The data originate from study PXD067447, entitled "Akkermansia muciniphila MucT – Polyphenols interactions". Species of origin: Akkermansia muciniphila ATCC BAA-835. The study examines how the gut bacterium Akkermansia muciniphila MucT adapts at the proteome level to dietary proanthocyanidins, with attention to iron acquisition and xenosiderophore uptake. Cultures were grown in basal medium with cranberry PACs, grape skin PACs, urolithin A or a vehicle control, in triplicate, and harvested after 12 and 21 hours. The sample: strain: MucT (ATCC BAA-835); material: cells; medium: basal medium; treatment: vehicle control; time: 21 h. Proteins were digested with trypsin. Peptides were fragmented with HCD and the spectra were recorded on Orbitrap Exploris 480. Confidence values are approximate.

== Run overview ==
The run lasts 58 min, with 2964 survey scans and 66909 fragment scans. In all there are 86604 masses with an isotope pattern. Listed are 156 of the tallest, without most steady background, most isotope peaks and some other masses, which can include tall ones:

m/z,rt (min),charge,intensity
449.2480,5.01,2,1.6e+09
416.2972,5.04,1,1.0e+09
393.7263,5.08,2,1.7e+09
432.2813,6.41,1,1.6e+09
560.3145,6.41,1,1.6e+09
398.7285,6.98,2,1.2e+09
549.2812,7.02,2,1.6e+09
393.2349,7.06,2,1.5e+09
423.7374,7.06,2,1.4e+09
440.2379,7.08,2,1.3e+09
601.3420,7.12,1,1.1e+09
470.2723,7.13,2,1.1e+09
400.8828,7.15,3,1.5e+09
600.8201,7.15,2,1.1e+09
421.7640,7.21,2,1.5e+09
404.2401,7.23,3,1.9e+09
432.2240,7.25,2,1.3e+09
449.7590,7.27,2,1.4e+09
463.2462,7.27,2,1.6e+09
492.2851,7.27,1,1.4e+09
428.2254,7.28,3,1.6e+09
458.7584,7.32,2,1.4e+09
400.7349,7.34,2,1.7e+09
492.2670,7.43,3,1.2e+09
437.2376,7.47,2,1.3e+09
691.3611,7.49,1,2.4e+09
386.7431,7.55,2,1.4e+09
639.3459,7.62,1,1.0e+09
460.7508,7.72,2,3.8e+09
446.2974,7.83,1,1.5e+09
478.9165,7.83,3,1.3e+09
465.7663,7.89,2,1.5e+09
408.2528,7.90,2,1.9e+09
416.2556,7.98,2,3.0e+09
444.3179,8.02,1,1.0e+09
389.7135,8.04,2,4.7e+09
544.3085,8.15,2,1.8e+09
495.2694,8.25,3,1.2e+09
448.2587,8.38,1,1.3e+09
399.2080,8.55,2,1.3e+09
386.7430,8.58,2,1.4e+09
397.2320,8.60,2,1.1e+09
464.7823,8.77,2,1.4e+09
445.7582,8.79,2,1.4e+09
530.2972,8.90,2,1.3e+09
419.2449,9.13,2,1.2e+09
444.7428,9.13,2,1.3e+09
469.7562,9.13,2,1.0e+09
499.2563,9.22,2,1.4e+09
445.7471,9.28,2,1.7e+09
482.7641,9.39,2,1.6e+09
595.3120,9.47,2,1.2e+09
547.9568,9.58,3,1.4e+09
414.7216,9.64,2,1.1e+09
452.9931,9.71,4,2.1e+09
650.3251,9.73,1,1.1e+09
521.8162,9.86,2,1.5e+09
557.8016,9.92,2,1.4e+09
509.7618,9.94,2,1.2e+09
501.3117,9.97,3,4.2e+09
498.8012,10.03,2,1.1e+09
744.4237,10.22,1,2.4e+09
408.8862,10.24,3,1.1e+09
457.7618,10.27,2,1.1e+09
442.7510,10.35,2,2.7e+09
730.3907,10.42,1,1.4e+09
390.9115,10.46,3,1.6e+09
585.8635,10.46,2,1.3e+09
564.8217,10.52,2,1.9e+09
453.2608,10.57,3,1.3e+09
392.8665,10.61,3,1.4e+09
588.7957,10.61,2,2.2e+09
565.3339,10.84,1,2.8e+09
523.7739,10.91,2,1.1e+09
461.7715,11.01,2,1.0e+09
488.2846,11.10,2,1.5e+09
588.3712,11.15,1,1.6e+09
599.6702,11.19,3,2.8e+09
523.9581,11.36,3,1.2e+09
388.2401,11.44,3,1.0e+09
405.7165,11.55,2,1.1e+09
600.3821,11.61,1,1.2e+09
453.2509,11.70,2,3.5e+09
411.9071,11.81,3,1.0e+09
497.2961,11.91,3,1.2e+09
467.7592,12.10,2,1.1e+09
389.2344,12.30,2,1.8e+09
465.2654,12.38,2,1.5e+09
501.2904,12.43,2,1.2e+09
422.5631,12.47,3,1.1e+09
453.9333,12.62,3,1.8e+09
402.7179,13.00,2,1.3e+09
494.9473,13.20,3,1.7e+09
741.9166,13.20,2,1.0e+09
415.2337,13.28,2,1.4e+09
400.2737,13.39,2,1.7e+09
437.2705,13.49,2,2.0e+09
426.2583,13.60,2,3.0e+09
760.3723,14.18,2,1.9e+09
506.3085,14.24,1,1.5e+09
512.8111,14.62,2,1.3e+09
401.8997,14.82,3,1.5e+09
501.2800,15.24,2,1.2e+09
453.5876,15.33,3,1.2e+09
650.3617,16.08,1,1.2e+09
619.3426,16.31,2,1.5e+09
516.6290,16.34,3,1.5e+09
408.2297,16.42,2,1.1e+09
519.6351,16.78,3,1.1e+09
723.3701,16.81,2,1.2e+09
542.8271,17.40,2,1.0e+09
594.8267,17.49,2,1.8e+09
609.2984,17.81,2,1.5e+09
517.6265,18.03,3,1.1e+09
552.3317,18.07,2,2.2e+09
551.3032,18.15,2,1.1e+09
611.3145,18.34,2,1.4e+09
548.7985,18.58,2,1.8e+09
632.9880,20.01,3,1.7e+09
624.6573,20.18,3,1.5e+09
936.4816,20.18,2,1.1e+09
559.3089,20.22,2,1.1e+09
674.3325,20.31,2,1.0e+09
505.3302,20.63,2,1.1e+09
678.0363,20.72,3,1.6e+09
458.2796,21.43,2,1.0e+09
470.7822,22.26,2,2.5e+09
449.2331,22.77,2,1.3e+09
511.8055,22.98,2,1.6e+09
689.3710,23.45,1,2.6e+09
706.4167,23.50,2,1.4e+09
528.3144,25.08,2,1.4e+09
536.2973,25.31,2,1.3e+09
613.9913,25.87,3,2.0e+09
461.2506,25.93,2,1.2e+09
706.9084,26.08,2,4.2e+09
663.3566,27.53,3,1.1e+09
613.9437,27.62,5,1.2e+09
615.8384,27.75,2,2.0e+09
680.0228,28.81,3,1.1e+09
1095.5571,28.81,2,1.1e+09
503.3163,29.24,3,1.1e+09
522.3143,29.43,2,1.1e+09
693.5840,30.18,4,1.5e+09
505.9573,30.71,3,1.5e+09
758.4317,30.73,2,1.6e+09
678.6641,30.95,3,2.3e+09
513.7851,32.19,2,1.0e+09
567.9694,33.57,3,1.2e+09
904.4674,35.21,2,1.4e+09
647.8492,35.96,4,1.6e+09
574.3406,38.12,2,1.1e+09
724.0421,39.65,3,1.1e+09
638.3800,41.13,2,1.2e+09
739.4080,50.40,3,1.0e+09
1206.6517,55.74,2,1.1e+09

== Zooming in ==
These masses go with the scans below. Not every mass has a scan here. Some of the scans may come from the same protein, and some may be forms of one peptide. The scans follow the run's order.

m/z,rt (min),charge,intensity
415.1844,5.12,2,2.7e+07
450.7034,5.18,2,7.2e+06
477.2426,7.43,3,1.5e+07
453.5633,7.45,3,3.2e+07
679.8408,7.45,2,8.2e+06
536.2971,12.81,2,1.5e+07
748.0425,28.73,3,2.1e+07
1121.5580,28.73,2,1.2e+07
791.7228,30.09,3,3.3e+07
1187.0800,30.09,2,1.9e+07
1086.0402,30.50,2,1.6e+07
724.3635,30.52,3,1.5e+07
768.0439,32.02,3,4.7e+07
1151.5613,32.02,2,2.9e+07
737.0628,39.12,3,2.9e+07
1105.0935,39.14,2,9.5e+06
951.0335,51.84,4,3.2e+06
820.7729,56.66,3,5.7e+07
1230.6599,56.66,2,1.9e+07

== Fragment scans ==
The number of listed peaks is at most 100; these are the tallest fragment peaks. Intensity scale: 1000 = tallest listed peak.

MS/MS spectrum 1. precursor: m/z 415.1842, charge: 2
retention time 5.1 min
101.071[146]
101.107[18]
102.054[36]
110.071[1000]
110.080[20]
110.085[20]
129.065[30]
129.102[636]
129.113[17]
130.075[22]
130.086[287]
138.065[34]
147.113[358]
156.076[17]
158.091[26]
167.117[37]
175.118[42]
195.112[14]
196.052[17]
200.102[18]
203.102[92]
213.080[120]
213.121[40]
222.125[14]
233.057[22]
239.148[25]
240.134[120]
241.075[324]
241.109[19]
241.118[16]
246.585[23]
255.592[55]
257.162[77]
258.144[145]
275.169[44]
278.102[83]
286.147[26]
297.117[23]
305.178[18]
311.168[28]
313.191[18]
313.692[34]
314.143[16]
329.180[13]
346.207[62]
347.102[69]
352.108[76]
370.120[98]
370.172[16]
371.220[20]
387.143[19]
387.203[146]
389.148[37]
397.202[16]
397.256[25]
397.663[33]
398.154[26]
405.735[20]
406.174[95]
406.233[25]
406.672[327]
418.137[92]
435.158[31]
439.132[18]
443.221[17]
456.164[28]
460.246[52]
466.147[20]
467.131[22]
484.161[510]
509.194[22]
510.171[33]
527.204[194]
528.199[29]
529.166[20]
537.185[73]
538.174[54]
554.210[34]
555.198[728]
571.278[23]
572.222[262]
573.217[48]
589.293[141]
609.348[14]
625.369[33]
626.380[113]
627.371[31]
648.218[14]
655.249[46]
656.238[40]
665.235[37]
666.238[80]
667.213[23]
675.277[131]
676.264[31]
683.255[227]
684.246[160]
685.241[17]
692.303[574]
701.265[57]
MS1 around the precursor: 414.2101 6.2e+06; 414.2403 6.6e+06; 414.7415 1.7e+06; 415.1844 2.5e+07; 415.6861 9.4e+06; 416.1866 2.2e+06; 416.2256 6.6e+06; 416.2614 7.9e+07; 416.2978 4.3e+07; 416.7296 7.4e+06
Proposed sequence: HCENAQK [confident]
Fragment ions:
110.071 H immonium
555.198 b5+
129.102 y1-H2O+
692.303 y6+
484.161 b4+
147.113 y1+
406.672 parent-NH3++
241.075 b2+
130.086 y1-NH3+
683.255 b6+
527.204 a5+
101.071 Q immonium
258.144 y2-NH3+
589.293 y5+
675.277 y6-NH3+
213.080 a2+
370.120 b3+
418.137 int CENA
278.102 b5++
257.162 y2-H2O+
352.108 b3-H2O+
537.185 b5-H2O+
347.102 int CEN
346.207 y3+
538.174 b5-NH3+
460.246 y4+
275.169 y2+
102.054 E immonium
456.164 a4+
286.147 y5-H2O++
571.278 y5-H2O+
233.057 int CE
467.131 b4-NH3+
466.147 b4-H2O+
200.102 int AQ
101.107 K immonium
443.221 y4-NH3+
314.143 int NAQ
329.180 y3-NH3+

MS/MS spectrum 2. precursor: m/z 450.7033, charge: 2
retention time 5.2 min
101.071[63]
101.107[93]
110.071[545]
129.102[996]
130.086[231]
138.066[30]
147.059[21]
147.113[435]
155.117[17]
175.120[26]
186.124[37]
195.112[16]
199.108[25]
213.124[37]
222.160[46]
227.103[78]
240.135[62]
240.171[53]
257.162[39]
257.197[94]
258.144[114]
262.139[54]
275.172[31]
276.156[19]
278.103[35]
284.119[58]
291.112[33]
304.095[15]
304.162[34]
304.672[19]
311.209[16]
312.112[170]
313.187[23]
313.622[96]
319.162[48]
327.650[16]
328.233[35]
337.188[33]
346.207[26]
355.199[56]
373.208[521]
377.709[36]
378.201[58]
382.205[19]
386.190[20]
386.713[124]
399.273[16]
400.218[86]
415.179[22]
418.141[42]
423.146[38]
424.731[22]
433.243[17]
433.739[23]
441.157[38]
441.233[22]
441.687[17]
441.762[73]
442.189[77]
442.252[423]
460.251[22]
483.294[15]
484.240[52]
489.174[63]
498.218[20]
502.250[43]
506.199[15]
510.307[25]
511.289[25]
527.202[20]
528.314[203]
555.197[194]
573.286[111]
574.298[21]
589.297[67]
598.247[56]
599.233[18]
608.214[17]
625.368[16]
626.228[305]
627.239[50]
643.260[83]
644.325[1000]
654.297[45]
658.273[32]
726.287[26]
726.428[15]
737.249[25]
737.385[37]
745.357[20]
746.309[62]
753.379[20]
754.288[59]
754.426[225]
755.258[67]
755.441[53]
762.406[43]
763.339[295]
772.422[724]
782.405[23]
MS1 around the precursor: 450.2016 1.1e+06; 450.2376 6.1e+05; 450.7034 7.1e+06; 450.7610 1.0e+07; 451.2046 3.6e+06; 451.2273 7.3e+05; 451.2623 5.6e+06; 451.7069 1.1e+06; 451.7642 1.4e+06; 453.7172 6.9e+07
Compared with scan 1, this peptide measures about 71.04 Da heavier. The peaks in common include that scan's y1+, y2+, y3+, y4+ and y5+. Moved by the same mass, divided by the ion's charge: that scan's b2+ to 312.112, b3+ to 441.157, b4+ to 555.197, b5+ to 626.228, b5++ to 313.622.
Proposed sequence: HC[+71.0371]ENAQK [fairly confident]
Fragment ions:
129.102 y1-H2O+
110.071 H immonium
147.113 y1+
626.228 b5+
763.339 y6+
130.086 y1-NH3+
555.197 b4+
312.112 b2+
258.144 y2-NH3+
313.622 b5++
101.107 K immonium
442.189 parent-NH3++
589.297 y5+
489.174 int C[+71.0371]ENA
101.071 Q immonium
746.309 y6-NH3+
754.288 b6+
284.119 a2+
418.141 int C[+71.0371]EN
257.162 y2-H2O+
441.157 b3+
423.146 b3-H2O+
278.103 b4++
275.172 y2+
346.207 y3+
460.251 y4+
527.202 a4+

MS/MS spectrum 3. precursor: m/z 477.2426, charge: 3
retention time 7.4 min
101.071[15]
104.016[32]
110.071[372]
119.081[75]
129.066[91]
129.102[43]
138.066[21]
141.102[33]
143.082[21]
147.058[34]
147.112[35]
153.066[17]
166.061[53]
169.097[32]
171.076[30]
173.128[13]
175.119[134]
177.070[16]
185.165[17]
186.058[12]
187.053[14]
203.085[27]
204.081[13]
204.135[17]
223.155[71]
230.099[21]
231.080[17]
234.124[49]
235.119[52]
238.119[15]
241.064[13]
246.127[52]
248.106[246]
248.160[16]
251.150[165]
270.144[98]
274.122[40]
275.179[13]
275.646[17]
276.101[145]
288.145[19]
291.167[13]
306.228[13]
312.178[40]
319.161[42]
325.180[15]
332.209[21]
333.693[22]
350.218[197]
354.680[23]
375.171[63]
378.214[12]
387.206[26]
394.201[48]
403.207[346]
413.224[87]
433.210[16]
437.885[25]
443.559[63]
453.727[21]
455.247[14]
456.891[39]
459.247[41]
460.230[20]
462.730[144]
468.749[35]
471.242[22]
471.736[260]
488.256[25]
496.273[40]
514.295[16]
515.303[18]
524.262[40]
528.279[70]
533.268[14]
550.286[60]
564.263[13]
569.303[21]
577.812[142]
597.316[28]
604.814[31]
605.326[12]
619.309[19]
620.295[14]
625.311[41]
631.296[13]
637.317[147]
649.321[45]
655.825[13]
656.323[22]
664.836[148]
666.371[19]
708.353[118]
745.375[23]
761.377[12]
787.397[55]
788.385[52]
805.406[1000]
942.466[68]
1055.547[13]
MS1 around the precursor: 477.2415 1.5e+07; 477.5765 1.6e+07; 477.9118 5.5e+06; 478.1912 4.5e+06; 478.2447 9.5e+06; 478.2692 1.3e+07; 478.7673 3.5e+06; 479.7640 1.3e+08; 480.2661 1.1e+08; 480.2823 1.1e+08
Proposed sequence: TC[+71.0371]VLHPASHTHR [fairly confident]
Fragment ions:
805.406 y7+
110.071 H immonium
403.207 y7++
471.736 y8++
248.106 a2+
350.218 int VLH
251.150 int LH
664.836 y11++
637.317 y5+
276.101 b2+
462.730 y8-H2O++
577.812 y10++
175.119 y1+
708.353 y6+
413.224 y3+
223.155 int LH-CO
528.279 y9++
942.466 y8+
375.171 b3+
443.559 y11+++
550.286 y4+
787.397 y7-H2O+
246.127 int C[+71.0371]V-CO
788.385 y7-NH3+
235.119 int HP
394.201 y7-H2O++
319.161 y5++
625.311 b5+
274.122 int C[+71.0371]V
312.178 y2+
524.262 int C[+71.0371]VLH
141.102 int PA-CO
169.097 int PA
597.316 a5+
387.206 int C[+71.0371]VL
488.256 b4+
354.680 y6++
656.323 y11-NH3++
471.242 parent-H2O+++
569.303 y10-NH3++
619.309 y5-H2O+
275.646 y4++
620.295 y5-NH3+
631.296 int PASHTH
655.825 y11-H2O++
1055.547 y9+

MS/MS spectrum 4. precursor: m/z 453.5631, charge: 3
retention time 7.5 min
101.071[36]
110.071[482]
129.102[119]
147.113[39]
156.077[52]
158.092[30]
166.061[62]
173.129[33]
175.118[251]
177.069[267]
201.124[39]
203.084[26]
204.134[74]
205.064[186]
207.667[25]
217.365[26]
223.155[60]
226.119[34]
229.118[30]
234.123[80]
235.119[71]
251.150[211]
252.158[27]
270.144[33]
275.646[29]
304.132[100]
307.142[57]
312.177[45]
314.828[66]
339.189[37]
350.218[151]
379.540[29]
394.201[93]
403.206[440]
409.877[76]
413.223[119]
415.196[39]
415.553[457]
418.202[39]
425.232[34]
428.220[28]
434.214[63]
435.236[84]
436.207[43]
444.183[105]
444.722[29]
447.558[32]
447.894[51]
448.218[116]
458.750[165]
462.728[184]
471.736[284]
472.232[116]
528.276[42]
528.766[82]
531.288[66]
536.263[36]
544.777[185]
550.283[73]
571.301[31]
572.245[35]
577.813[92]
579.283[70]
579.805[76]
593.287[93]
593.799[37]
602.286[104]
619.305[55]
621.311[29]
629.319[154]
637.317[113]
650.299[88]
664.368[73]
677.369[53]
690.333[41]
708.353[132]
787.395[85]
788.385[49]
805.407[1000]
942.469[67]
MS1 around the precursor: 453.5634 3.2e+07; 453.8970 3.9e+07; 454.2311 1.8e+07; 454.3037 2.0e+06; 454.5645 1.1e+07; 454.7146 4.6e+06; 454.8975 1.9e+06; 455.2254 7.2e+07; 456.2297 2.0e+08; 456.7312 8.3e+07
Compared with scan 3, this peptide measures about 71.04 Da lighter. The peaks in common include scan 3's y5+, y6+, y7+, y7++, y8+, y8++, y9++ and y10++. Moved by the same mass, divided by the ion's charge: scan 3's b2+ to 205.064, b3+ to 304.132, y11++ to 629.319.
Proposed sequence: TCVLHPASHTHR [confident]
Fragment ions:
805.407 y7+
110.071 H immonium
403.206 y7++
471.736 y8++
177.069 a2+
175.118 y1+
251.150 int LH
205.064 b2+
462.728 y8-H2O++
629.319 y11++
350.218 int VLH
708.353 y6+
413.223 y3+
637.317 y5+
304.132 b3+
394.201 y7-H2O++
577.813 y10++
787.395 y7-H2O+
550.283 y4+
235.119 int HP
942.469 y8+
223.155 int LH-CO
619.305 y5-H2O+
447.894 parent-H2O+++ isotope
788.385 y7-NH3+
312.177 y2+
528.276 y9++
536.263 b5-H2O+
447.558 parent-H2O+++
158.092 y1-NH3+
275.646 y4++
203.084 int CV

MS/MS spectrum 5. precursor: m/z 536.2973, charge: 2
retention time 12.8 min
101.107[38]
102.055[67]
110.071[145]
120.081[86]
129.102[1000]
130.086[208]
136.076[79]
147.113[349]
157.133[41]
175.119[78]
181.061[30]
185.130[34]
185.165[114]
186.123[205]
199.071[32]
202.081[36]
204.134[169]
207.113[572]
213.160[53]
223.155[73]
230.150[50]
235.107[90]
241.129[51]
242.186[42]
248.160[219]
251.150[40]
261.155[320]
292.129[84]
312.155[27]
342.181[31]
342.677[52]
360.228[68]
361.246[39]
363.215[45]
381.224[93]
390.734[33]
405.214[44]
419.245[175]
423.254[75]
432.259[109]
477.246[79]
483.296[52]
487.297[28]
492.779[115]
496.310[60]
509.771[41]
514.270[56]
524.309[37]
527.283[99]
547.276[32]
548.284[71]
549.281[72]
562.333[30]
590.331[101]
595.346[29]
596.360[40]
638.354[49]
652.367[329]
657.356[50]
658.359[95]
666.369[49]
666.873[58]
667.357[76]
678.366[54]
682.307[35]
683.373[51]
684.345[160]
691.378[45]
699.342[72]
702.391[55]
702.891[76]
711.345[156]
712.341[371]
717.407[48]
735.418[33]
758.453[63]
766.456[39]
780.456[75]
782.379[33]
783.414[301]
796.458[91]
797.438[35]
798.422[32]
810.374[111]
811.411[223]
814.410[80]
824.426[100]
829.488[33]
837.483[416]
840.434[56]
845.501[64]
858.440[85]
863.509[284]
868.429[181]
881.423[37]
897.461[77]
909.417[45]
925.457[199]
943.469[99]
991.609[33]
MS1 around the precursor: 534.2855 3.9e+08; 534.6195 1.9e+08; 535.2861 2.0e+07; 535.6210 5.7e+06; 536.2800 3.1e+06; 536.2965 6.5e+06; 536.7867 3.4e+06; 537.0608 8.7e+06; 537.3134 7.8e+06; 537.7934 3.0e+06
Proposed sequence: SFGKGAYITK [confident]
Fragment ions:
129.102 y1-H2O+
207.113 a2+
837.483 y8+
147.113 y1+
652.367 y6+
248.160 y2+
130.086 y1-NH3+
419.245 y8++
711.345 b7+
492.779 y9++
824.426 b8+
235.107 b2+
120.081 F immonium
292.129 b3+
136.076 Y immonium
477.246 b5+
780.456 y7+
548.284 b6+
230.150 y2-H2O+
405.214 int GAYI
361.246 y3+
101.107 K immonium
524.309 y4+
390.734 y7++
595.346 y5+
Further peaks fit a co-eluting peptide: EDIERGQVIIKPGTVKPHK, charge 4, m/z 536.81; its peaks: y3+ 381.224, y7+ 766.456, y8+ 863.509, y9+ 991.609

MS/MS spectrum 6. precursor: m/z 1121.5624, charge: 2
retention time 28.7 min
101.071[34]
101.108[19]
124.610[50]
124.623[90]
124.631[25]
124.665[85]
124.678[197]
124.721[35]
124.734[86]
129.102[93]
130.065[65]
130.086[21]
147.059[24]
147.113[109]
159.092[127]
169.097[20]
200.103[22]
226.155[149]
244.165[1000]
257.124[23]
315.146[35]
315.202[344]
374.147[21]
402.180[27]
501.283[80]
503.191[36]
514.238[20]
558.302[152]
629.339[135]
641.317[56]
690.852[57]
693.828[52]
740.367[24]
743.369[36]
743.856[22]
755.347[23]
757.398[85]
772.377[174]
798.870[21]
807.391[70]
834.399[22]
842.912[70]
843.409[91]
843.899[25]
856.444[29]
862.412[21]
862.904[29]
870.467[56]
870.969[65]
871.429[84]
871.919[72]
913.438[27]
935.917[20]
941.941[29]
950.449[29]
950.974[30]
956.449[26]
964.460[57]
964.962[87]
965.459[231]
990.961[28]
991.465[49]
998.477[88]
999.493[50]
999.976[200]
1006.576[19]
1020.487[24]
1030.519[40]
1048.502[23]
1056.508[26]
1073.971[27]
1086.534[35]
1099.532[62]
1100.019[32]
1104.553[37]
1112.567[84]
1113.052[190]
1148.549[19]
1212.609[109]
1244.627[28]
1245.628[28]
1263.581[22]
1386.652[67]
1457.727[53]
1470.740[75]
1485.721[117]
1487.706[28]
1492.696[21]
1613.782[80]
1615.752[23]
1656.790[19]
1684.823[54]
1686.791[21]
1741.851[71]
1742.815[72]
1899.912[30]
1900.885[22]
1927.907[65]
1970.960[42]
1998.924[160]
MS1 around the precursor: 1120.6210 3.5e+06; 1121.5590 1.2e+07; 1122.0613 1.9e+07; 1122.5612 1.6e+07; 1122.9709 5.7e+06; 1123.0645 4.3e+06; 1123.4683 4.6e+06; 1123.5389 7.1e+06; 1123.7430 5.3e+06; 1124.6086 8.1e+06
Proposed sequence: MNQELRPETLC[+71.0371]VQAGWAPK [fairly confident]
Fragment ions:
244.165 y2+
315.202 y3+
999.976 b17++
1113.052 parent-NH3++
772.377 b6+
1998.924 b17+
558.302 y5+
226.155 y2-H2O+
629.339 y6+
159.092 W immonium
1485.721 b12+
147.113 y1+
1212.609 b10+
129.102 y1-H2O+
843.409 b14++ isotope
998.477 b8+
964.962 b16++ isotope
757.398 y7+
1112.567 parent-H2O++
871.429 b15++
1613.782 b13+
501.283 y4+
1470.740 y13+
1741.851 b15+
842.912 b14++
807.391 b13++
1386.652 b11+
870.969 y15++ isotope
1927.907 b16+
1099.532 b9+
964.460 b16++
870.467 y15++
1684.823 b14+
1457.727 a12+
693.828 b11++
991.465 b17-NH3++
1970.960 a17+
1030.519 y9+
503.191 b4+
743.369 b12++
315.146 int AGW
101.071 Q immonium
1899.912 a16+
862.904 b15-NH3++
1245.628 y11+ isotope
990.961 b17-H2O++
1244.627 y11+
402.180 int C[+71.0371]VQ
740.367 y7-NH3+
755.347 b6-NH3+
257.124 int QAG
1048.502 b18++
834.399 b14-NH3++
200.103 int QA
862.412 b15-H2O++
130.086 y1-NH3+
374.147 b3+
798.870 b13-NH3++
169.097 int AP
101.108 K immonium

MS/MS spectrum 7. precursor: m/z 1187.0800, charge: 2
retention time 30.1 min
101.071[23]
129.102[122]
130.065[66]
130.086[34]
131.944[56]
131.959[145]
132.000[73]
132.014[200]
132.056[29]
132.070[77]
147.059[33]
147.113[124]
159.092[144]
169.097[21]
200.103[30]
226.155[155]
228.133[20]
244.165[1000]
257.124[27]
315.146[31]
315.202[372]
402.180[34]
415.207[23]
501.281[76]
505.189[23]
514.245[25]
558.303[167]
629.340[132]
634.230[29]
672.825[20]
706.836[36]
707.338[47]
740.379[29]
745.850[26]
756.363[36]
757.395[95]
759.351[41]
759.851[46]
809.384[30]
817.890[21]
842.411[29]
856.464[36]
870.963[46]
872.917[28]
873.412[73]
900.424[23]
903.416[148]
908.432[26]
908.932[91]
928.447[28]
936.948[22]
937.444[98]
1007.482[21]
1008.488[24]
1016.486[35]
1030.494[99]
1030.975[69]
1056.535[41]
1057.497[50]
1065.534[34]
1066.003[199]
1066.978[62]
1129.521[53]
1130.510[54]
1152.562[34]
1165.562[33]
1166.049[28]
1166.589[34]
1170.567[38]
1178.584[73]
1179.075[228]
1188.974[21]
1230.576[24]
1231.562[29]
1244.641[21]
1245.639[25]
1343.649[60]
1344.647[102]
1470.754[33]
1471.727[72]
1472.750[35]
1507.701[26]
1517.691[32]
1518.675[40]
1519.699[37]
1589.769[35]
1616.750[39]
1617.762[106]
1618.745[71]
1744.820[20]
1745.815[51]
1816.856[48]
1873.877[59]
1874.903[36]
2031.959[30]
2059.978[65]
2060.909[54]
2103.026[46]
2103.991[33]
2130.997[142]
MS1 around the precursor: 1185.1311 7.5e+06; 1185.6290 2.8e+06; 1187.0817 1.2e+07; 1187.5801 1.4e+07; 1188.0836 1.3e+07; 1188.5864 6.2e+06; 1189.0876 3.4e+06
Against scan 6, the neutral mass is about 131.04 Da heavier. The peaks in common include that scan's y2+, y3+, y4+, y5+, y6+, y7+, y11+ and y13+. Moved by the same mass: scan 6's b3+ to 505.189 (b4+ here), b4+ to 634.230 (b5+ here), b6+ to 903.416 (b7+ here), b8+ to 1129.521 (b9+ here), b9+ to 1230.576 (b10+ here).
Proposed sequence: MMNQELRPETLC[+71.0371]VQAGWAPK [fairly confident]
Fragment ions:
244.165 y2+
315.202 y3+
558.303 y5+
226.155 y2-H2O+
903.416 b7+
159.092 W immonium
629.340 y6+
147.113 y1+
129.102 y1-H2O+
757.395 y7+
501.281 y4+
1178.584 parent-NH3++
1343.649 b11+
1129.521 b9+
759.851 b12++ isotope
759.351 b12++
1616.750 b13+
856.464 y8+
130.086 y1-NH3+
402.180 int C[+71.0371]VQ
1470.754 y13+
1517.691 b12+
315.146 int AGW
200.103 int QA
740.379 y7-NH3+
634.230 b5+
872.917 b14++
257.124 int QAG
908.432 b15++
1245.639 y11+ isotope
1230.576 b10+
101.071 Q immonium
505.189 b4+
936.948 b16++
1244.641 y11+
169.097 int AP
1744.820 b14+
228.133 int VQ

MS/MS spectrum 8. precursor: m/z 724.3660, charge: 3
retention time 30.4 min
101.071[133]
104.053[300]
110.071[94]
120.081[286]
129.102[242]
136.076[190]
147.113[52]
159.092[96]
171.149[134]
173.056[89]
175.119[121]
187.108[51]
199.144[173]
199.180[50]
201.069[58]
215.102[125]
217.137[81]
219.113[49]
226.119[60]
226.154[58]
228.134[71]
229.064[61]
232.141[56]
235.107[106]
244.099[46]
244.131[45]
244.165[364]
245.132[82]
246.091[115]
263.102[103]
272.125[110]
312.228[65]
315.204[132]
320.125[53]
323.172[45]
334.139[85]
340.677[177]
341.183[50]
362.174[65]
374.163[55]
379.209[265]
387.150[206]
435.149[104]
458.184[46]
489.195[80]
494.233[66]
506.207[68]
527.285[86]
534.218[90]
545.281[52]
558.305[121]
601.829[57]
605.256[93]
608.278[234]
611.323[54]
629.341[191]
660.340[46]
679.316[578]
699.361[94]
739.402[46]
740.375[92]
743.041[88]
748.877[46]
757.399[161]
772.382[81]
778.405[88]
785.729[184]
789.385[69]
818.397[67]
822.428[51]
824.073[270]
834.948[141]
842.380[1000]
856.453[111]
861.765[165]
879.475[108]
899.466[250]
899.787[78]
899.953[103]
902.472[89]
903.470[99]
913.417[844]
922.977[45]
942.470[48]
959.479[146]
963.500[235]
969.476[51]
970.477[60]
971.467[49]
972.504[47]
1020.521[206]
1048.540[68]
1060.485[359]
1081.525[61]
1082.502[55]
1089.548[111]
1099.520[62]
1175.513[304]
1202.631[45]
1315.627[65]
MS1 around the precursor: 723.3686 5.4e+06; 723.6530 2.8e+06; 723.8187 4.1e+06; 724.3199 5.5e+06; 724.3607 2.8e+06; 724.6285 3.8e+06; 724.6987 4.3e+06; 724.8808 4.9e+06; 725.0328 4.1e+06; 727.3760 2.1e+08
Relative to scan 6, this peptide measures about 71.03 Da lighter. Shared peaks include that scan's b6+, b9+, y1+, y2+, y3+, y5+, y6+ and y7+. Moved by the same mass, divided by the ion's charge: scan 6's b11+ to 1315.627, y9+ to 959.479, y15++ to 834.948.
Proposed sequence: MNQELRPETLCVQAGWAPK [confident]
Fragment ions:
244.165 y2+
104.053 M immonium
899.466 y16++
129.102 y1-H2O+
963.500 y17++
1020.521 y18++
629.341 y6+
757.399 y7+
959.479 y9+
834.948 y15++
101.071 Q immonium
315.204 y3+
558.305 y5+
246.091 b2+
159.092 W immonium
740.375 y7-NH3+
778.405 y14++
772.382 b6+
1315.627 b11+
1099.520 b9+
229.064 b2-NH3+
226.154 y2-H2O+
1082.502 b9-NH3+
147.113 y1+
Further peaks fit a co-eluting peptide: GDVDFAYANDFGR, charge 2, m/z 723.82; its peaks: b2+ 173.056, y1+ 175.119, y2+ 232.141, b3+ 272.125, y3+ 379.209, b4+ 387.150, y4+ 494.233, b5+ 534.218, b6+ 605.256, y5+ 608.278, y6+ 679.316, y7+ 842.380, y8+ 913.417, y9+ 1060.485, y10+ 1175.513

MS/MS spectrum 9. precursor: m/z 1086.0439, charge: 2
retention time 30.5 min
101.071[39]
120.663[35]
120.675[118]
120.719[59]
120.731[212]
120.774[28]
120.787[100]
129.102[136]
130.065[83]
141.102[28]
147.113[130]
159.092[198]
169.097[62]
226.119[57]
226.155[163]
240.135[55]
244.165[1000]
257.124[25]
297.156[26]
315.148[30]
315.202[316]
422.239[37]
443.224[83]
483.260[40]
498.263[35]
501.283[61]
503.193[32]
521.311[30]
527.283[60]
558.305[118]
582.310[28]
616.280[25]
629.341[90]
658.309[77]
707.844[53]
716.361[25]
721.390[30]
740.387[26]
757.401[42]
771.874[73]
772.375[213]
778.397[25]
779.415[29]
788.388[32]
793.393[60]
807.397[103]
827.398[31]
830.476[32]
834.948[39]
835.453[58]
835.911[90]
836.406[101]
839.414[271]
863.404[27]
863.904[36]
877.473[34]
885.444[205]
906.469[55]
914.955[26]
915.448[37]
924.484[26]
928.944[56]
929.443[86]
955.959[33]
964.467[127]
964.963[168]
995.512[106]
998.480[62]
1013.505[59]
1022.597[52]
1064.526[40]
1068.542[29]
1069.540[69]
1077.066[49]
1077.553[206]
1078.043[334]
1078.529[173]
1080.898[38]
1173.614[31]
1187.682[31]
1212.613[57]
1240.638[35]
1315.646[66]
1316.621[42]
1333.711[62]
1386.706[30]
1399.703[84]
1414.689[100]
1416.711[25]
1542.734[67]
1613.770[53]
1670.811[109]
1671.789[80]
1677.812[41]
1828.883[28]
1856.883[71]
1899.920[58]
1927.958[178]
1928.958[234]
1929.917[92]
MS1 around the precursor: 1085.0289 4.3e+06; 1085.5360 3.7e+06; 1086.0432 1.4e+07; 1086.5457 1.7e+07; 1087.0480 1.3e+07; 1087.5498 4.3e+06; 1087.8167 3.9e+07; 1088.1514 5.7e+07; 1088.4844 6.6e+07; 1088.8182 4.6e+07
The same neutral mass as scan 8, in a different charge state and at about the same time. Recurring here: that scan's y1+, y2+, y3+, y5+, y6+, y7+, y14++ and y15++.
Proposed sequence: MNQELRPETLCVQAGWAPK [confident]
Fragment ions:
244.165 y2+
315.202 y3+
772.375 b6+
159.092 W immonium
964.963 b17++ isotope
226.155 y2-H2O+
129.102 y1-H2O+
147.113 y1+
964.467 b17++
558.305 y5+
1670.811 b15+
807.397 b14++
836.406 b15++ isotope
1414.689 b12+
629.341 y6+
835.911 b15++
929.443 b16++ isotope
1399.703 y13+
658.309 b11++
771.874 b13++
1856.883 b16+
1542.734 b13+
998.480 b8+
169.097 int AP
501.283 y4+
835.453 y15++ isotope
1212.613 b10+
928.944 b16++
1613.770 b14+
707.844 b12++
757.401 y7+
101.071 Q immonium
834.948 y15++
955.959 b17-NH3++
503.193 b4+
827.398 b15-NH3++
1173.614 y11+
315.148 int AGW
1828.883 a16+
141.102 int AP-CO
740.387 y7-NH3+
778.397 y14++
616.280 b5+
257.124 int QAG

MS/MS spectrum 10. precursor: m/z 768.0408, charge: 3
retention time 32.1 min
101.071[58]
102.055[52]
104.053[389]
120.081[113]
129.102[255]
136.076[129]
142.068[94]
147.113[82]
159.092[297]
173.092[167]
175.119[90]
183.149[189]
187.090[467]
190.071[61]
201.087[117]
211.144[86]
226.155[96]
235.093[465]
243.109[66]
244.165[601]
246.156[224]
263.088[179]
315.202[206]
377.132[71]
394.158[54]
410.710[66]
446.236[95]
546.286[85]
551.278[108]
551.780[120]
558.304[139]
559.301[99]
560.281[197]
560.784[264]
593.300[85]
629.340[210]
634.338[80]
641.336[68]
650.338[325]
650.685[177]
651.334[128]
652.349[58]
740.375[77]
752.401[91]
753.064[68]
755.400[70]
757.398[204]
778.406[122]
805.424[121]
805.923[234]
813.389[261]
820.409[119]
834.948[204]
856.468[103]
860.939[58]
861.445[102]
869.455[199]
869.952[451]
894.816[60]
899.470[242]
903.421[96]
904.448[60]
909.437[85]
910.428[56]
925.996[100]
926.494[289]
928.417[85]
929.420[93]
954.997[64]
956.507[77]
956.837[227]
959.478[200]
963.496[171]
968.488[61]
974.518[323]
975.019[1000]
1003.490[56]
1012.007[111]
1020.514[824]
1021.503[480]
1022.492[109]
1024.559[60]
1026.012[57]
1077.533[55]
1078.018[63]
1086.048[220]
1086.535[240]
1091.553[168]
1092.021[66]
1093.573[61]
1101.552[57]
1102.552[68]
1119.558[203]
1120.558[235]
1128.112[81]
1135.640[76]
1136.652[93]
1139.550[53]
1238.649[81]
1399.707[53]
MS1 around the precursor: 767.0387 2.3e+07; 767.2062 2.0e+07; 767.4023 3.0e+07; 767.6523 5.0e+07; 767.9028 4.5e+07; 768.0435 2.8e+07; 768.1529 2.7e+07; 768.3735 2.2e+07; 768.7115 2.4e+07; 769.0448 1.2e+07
Compared with scan 7, this peptide measures about 71.04 Da lighter. Shared peaks include that scan's b7+, y1+, y2+, y3+, y5+, y6+, y7+ and y8+. Moved by the same mass: that scan's y13+ to 1399.707.
Proposed sequence: MMNQELRPETLCVQAGWAPK [confident]
Fragment ions:
1020.514 y18++
244.165 y2+
235.093 a2+
104.053 M immonium
159.092 W immonium
129.102 y1-H2O+
899.470 y16++
1086.048 y19++
629.340 y6+
315.202 y3+
834.948 y15++
757.398 y7+
959.478 y9+
263.088 b2+
963.496 y17++
558.304 y5+
778.406 y14++
1012.007 y18-NH3++
856.468 y8+
226.155 y2-H2O+
903.421 b7+
147.113 y1+
740.375 y7-NH3+
377.132 b3+
101.071 Q immonium
1077.533 y19-NH3++
1399.707 y13+
102.055 E immonium
Further peaks fit a co-eluting peptide: AEWYREGKVPLQTLRTPIDYGFAEAR, charge 4, m/z 767.40; its peaks: y1+ 175.119, b2+ 201.087, y2+ 246.156, y4+ 446.236, y5+ 593.300, y7+ 813.389, y8+ 928.417, b9+ 1119.558

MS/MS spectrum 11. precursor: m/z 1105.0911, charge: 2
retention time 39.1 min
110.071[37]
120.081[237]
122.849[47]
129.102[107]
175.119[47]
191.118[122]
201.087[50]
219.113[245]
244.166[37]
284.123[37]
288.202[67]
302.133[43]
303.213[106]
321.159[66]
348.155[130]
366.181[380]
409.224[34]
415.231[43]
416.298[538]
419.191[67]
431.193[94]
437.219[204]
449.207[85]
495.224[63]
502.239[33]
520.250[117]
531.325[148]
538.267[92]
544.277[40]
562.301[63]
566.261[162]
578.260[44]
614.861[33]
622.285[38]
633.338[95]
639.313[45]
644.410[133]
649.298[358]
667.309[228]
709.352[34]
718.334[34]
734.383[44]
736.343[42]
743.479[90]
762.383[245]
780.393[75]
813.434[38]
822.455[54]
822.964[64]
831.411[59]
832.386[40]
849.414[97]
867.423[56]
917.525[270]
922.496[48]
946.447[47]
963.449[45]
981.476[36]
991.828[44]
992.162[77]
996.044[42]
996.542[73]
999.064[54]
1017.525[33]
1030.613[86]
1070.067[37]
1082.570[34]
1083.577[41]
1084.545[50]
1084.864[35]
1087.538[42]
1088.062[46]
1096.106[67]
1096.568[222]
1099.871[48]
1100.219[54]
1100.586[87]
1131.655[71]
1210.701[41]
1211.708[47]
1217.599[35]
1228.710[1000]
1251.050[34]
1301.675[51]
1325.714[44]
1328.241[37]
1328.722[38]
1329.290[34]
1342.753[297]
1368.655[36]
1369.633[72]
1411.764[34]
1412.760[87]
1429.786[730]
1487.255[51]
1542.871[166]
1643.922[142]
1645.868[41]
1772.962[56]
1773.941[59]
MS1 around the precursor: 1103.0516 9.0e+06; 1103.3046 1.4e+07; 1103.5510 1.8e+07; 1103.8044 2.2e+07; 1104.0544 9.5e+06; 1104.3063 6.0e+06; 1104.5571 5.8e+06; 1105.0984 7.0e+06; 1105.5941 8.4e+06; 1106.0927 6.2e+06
Proposed sequence: AFFAETISNPTLC[+71.0371]VLDIRK [fairly confident]
Fragment ions:
1228.710 y10+
1429.786 y12+
416.298 y3+
366.181 b3+
649.298 b6-H2O+
1342.753 y11+
917.525 y7+
219.113 b2+
762.383 b7-H2O+
120.081 F immonium
667.309 b6+
1096.568 parent-NH3++
437.219 b4+
1542.871 y13+
566.261 b5+
531.325 y4+
1643.922 y14+
644.410 y5+
348.155 int FAE
191.118 a2+
129.102 y1-H2O+
303.213 y2+
849.414 b8-H2O+
538.267 a5+
743.479 y6+
1412.760 y12-NH3+
1030.613 y8+
449.207 int FAET
780.393 b7+
996.542 y17++ isotope
1131.655 y9+
822.964 y14++ isotope
495.224 int FFAE
1772.962 y15+
867.423 b8+
822.455 y14++
201.087 int AE
922.496 y16++
1211.708 y10-H2O+ isotope
963.449 b9-H2O+
639.313 a6+
1325.714 y11-NH3+
302.133 int AET
996.044 y17++
1210.701 y10-H2O+
284.123 int AET-H2O
981.476 b9+
409.224 a4+
1411.764 y12-H2O+
614.861 y10++

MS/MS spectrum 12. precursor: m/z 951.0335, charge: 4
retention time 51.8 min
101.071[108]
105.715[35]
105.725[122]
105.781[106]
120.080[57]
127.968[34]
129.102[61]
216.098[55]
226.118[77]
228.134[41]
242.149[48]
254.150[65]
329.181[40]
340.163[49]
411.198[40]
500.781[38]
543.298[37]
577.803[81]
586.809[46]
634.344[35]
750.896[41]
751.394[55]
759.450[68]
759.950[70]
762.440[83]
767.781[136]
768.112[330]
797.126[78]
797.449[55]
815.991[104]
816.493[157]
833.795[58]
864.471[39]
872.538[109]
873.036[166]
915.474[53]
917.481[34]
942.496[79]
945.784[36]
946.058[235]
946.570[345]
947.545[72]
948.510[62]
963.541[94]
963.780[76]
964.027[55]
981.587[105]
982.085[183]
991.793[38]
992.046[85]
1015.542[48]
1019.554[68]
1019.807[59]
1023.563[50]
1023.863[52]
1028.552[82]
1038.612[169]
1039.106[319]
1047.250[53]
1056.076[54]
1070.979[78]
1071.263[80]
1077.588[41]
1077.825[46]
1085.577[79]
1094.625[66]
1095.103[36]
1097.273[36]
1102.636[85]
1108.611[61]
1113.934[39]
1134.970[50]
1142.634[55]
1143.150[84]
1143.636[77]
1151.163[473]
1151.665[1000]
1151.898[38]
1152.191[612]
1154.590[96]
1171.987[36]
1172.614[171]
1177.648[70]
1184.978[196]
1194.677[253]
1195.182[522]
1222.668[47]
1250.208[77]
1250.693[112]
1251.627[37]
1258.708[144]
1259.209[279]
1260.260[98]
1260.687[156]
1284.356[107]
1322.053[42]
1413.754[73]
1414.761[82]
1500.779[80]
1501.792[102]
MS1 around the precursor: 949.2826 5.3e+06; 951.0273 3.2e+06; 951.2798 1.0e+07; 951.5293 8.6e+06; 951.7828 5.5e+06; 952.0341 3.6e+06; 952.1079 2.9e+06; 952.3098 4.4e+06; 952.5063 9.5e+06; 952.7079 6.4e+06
Proposed sequence: ATVQLMRDLGSIQSPQNAFLLNLGLETLHLRVPR [fairly confident]
Fragment ions:
1151.665 y20++ isotope
1195.182 y21++ isotope
1151.163 y20++
768.112 y20+++ isotope
1039.106 y18++ isotope
1259.209 y22++ isotope
1194.677 y21++
946.058 y16++
982.085 y17++ isotope
1172.614 b11+
1038.612 y18++
873.036 y15++ isotope
816.493 y14++ isotope
1258.708 y22++
767.781 y20+++
872.538 y15++
101.071 Q immonium
981.587 y17++
815.991 y14++
1501.792 b14+ isotope
1154.590 b11-H2O+
1102.636 y19++
1414.761 b13+ isotope
1028.552 b9+
577.803 b11-H2O++
1500.779 b14+
1085.577 b10+
1250.208 y22-NH3++
1413.754 b13+
759.950 y13++ isotope
759.450 y13++
254.150 b3-H2O+
120.080 F immonium
751.394 b14++ isotope
915.474 b8+
340.163 int PQN
586.809 b11++
750.896 b14++
411.198 int PQNA
329.181 int TVQ
543.298 b10++
634.344 b12-H2O++

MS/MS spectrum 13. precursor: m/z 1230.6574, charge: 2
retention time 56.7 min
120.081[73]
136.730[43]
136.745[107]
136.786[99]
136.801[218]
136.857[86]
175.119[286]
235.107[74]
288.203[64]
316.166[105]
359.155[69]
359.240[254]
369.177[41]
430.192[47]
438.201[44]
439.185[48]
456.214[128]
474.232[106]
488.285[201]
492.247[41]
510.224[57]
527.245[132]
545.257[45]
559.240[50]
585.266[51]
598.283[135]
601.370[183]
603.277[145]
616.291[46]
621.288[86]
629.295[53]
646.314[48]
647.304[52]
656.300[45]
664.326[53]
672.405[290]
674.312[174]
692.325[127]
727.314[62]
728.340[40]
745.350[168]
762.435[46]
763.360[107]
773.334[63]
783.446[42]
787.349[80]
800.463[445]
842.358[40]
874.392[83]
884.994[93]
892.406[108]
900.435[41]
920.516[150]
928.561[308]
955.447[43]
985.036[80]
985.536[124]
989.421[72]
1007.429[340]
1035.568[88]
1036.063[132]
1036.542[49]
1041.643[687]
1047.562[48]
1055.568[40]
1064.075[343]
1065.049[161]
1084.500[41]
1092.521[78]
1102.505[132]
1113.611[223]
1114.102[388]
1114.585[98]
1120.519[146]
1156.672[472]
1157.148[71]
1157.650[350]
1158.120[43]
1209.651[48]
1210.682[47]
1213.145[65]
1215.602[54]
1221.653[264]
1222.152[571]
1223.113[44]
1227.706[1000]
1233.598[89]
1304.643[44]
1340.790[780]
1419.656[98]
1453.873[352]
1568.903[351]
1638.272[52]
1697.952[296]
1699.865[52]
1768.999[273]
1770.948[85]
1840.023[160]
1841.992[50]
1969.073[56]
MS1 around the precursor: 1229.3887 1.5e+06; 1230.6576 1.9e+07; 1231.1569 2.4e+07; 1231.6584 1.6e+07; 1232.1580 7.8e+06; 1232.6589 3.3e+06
Proposed sequence: FSVGTEAAEDIIADLKQALEAIR [confident]
Fragment ions:
1227.706 y11+
1340.790 y12+
1041.643 y9+
1222.152 parent-NH3++
1156.672 y10+
800.463 y7+
1453.873 y13+
1568.903 y14+
1064.075 y20++
1007.429 b10+
928.561 y8+
1697.952 y15+
672.405 y6+
175.119 y1+
1768.999 y16+
1221.653 parent-H2O++
359.240 y3+
1113.611 y21++
488.285 y4+
601.370 y5+
674.312 b7-H2O+
745.350 b8-H2O+
1840.023 y17+
920.516 y17++
1120.519 b11+
603.277 b6-H2O+
1036.063 y19++ isotope
1102.505 b11-H2O+
692.325 b7+
985.536 y18++ isotope
892.406 b9+
763.360 b8+
474.232 b5-H2O+
316.166 b3-H2O+
1419.656 b14+
884.994 y16++
1233.598 b12+
1035.568 y19++
621.288 b6+
874.392 b9-H2O+
985.036 y18++
1092.521 a11+
235.107 b2+
120.081 F immonium
989.421 b10-H2O+
359.155 int GTEA
288.203 y2+
1969.073 y18+
1215.602 b12-H2O+
664.326 a7+
1210.682 y11-NH3+
1304.643 b13+
783.446 y7-NH3+
492.247 b5+
1055.568 y20-NH3++

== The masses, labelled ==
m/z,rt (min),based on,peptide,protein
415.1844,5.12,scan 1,HCENAQK,O-acetylhomoserine/O-acetylserine sulfhydrylase (B2UQ89)
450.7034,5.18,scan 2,HC[+71.0371]ENAQK,O-acetylhomoserine/O-acetylserine sulfhydrylase (B2UQ89)
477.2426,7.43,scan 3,TC[+71.0371]VLHPASHTHR,O-acetylhomoserine/O-acetylserine sulfhydrylase (B2UQ89)
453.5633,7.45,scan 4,TCVLHPASHTHR,O-acetylhomoserine/O-acetylserine sulfhydrylase (B2UQ89)
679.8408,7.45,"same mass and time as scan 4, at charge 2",TCVLHPASHTHR,O-acetylhomoserine/O-acetylserine sulfhydrylase (B2UQ89)
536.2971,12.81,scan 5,SFGKGAYITK,O-acetylhomoserine/O-acetylserine sulfhydrylase (B2UQ89)
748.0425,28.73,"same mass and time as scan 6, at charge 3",MNQELRPETLC[+71.0371]VQAGWAPK,O-acetylhomoserine/O-acetylserine sulfhydrylase (B2UQ89)
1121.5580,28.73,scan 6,MNQELRPETLC[+71.0371]VQAGWAPK,O-acetylhomoserine/O-acetylserine sulfhydrylase (B2UQ89)
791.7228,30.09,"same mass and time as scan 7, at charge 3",MMNQELRPETLC[+71.0371]VQAGWAPK,O-acetylhomoserine/O-acetylserine sulfhydrylase (B2UQ89)
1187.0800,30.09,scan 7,MMNQELRPETLC[+71.0371]VQAGWAPK,O-acetylhomoserine/O-acetylserine sulfhydrylase (B2UQ89)
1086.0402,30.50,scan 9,MNQELRPETLCVQAGWAPK,O-acetylhomoserine/O-acetylserine sulfhydrylase (B2UQ89)
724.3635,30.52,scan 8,MNQELRPETLCVQAGWAPK,O-acetylhomoserine/O-acetylserine sulfhydrylase (B2UQ89)
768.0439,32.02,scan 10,MMNQELRPETLCVQAGWAPK,O-acetylhomoserine/O-acetylserine sulfhydrylase (B2UQ89)
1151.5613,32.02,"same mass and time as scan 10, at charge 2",MMNQELRPETLCVQAGWAPK,O-acetylhomoserine/O-acetylserine sulfhydrylase (B2UQ89)
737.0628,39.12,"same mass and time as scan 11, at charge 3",AFFAETISNPTLC[+71.0371]VLDIRK,O-acetylhomoserine/O-acetylserine sulfhydrylase (B2UQ89)
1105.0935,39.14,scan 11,AFFAETISNPTLC[+71.0371]VLDIRK,O-acetylhomoserine/O-acetylserine sulfhydrylase (B2UQ89)
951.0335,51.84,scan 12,ATVQLMRDLGSIQSPQNAFLLNLGLETLHLRVPR,O-acetylhomoserine/O-acetylserine sulfhydrylase (B2UQ89)
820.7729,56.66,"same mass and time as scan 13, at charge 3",FSVGTEAAEDIIADLKQALEAIR,O-acetylhomoserine/O-acetylserine sulfhydrylase (B2UQ89)
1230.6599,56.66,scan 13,FSVGTEAAEDIIADLKQALEAIR,O-acetylhomoserine/O-acetylserine sulfhydrylase (B2UQ89)

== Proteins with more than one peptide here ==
- Scans 1, 2, 3, 4, 5, 6, 7, 8, 9, 10, 11, 12 and 13: 8 peptides of O-acetylhomoserine/O-acetylserine sulfhydrylase (Amuc_0790, B2UQ89). These scans cover residues 4-23, 154-172, 258-308, 381-392 and 411-433 of its 433 residues.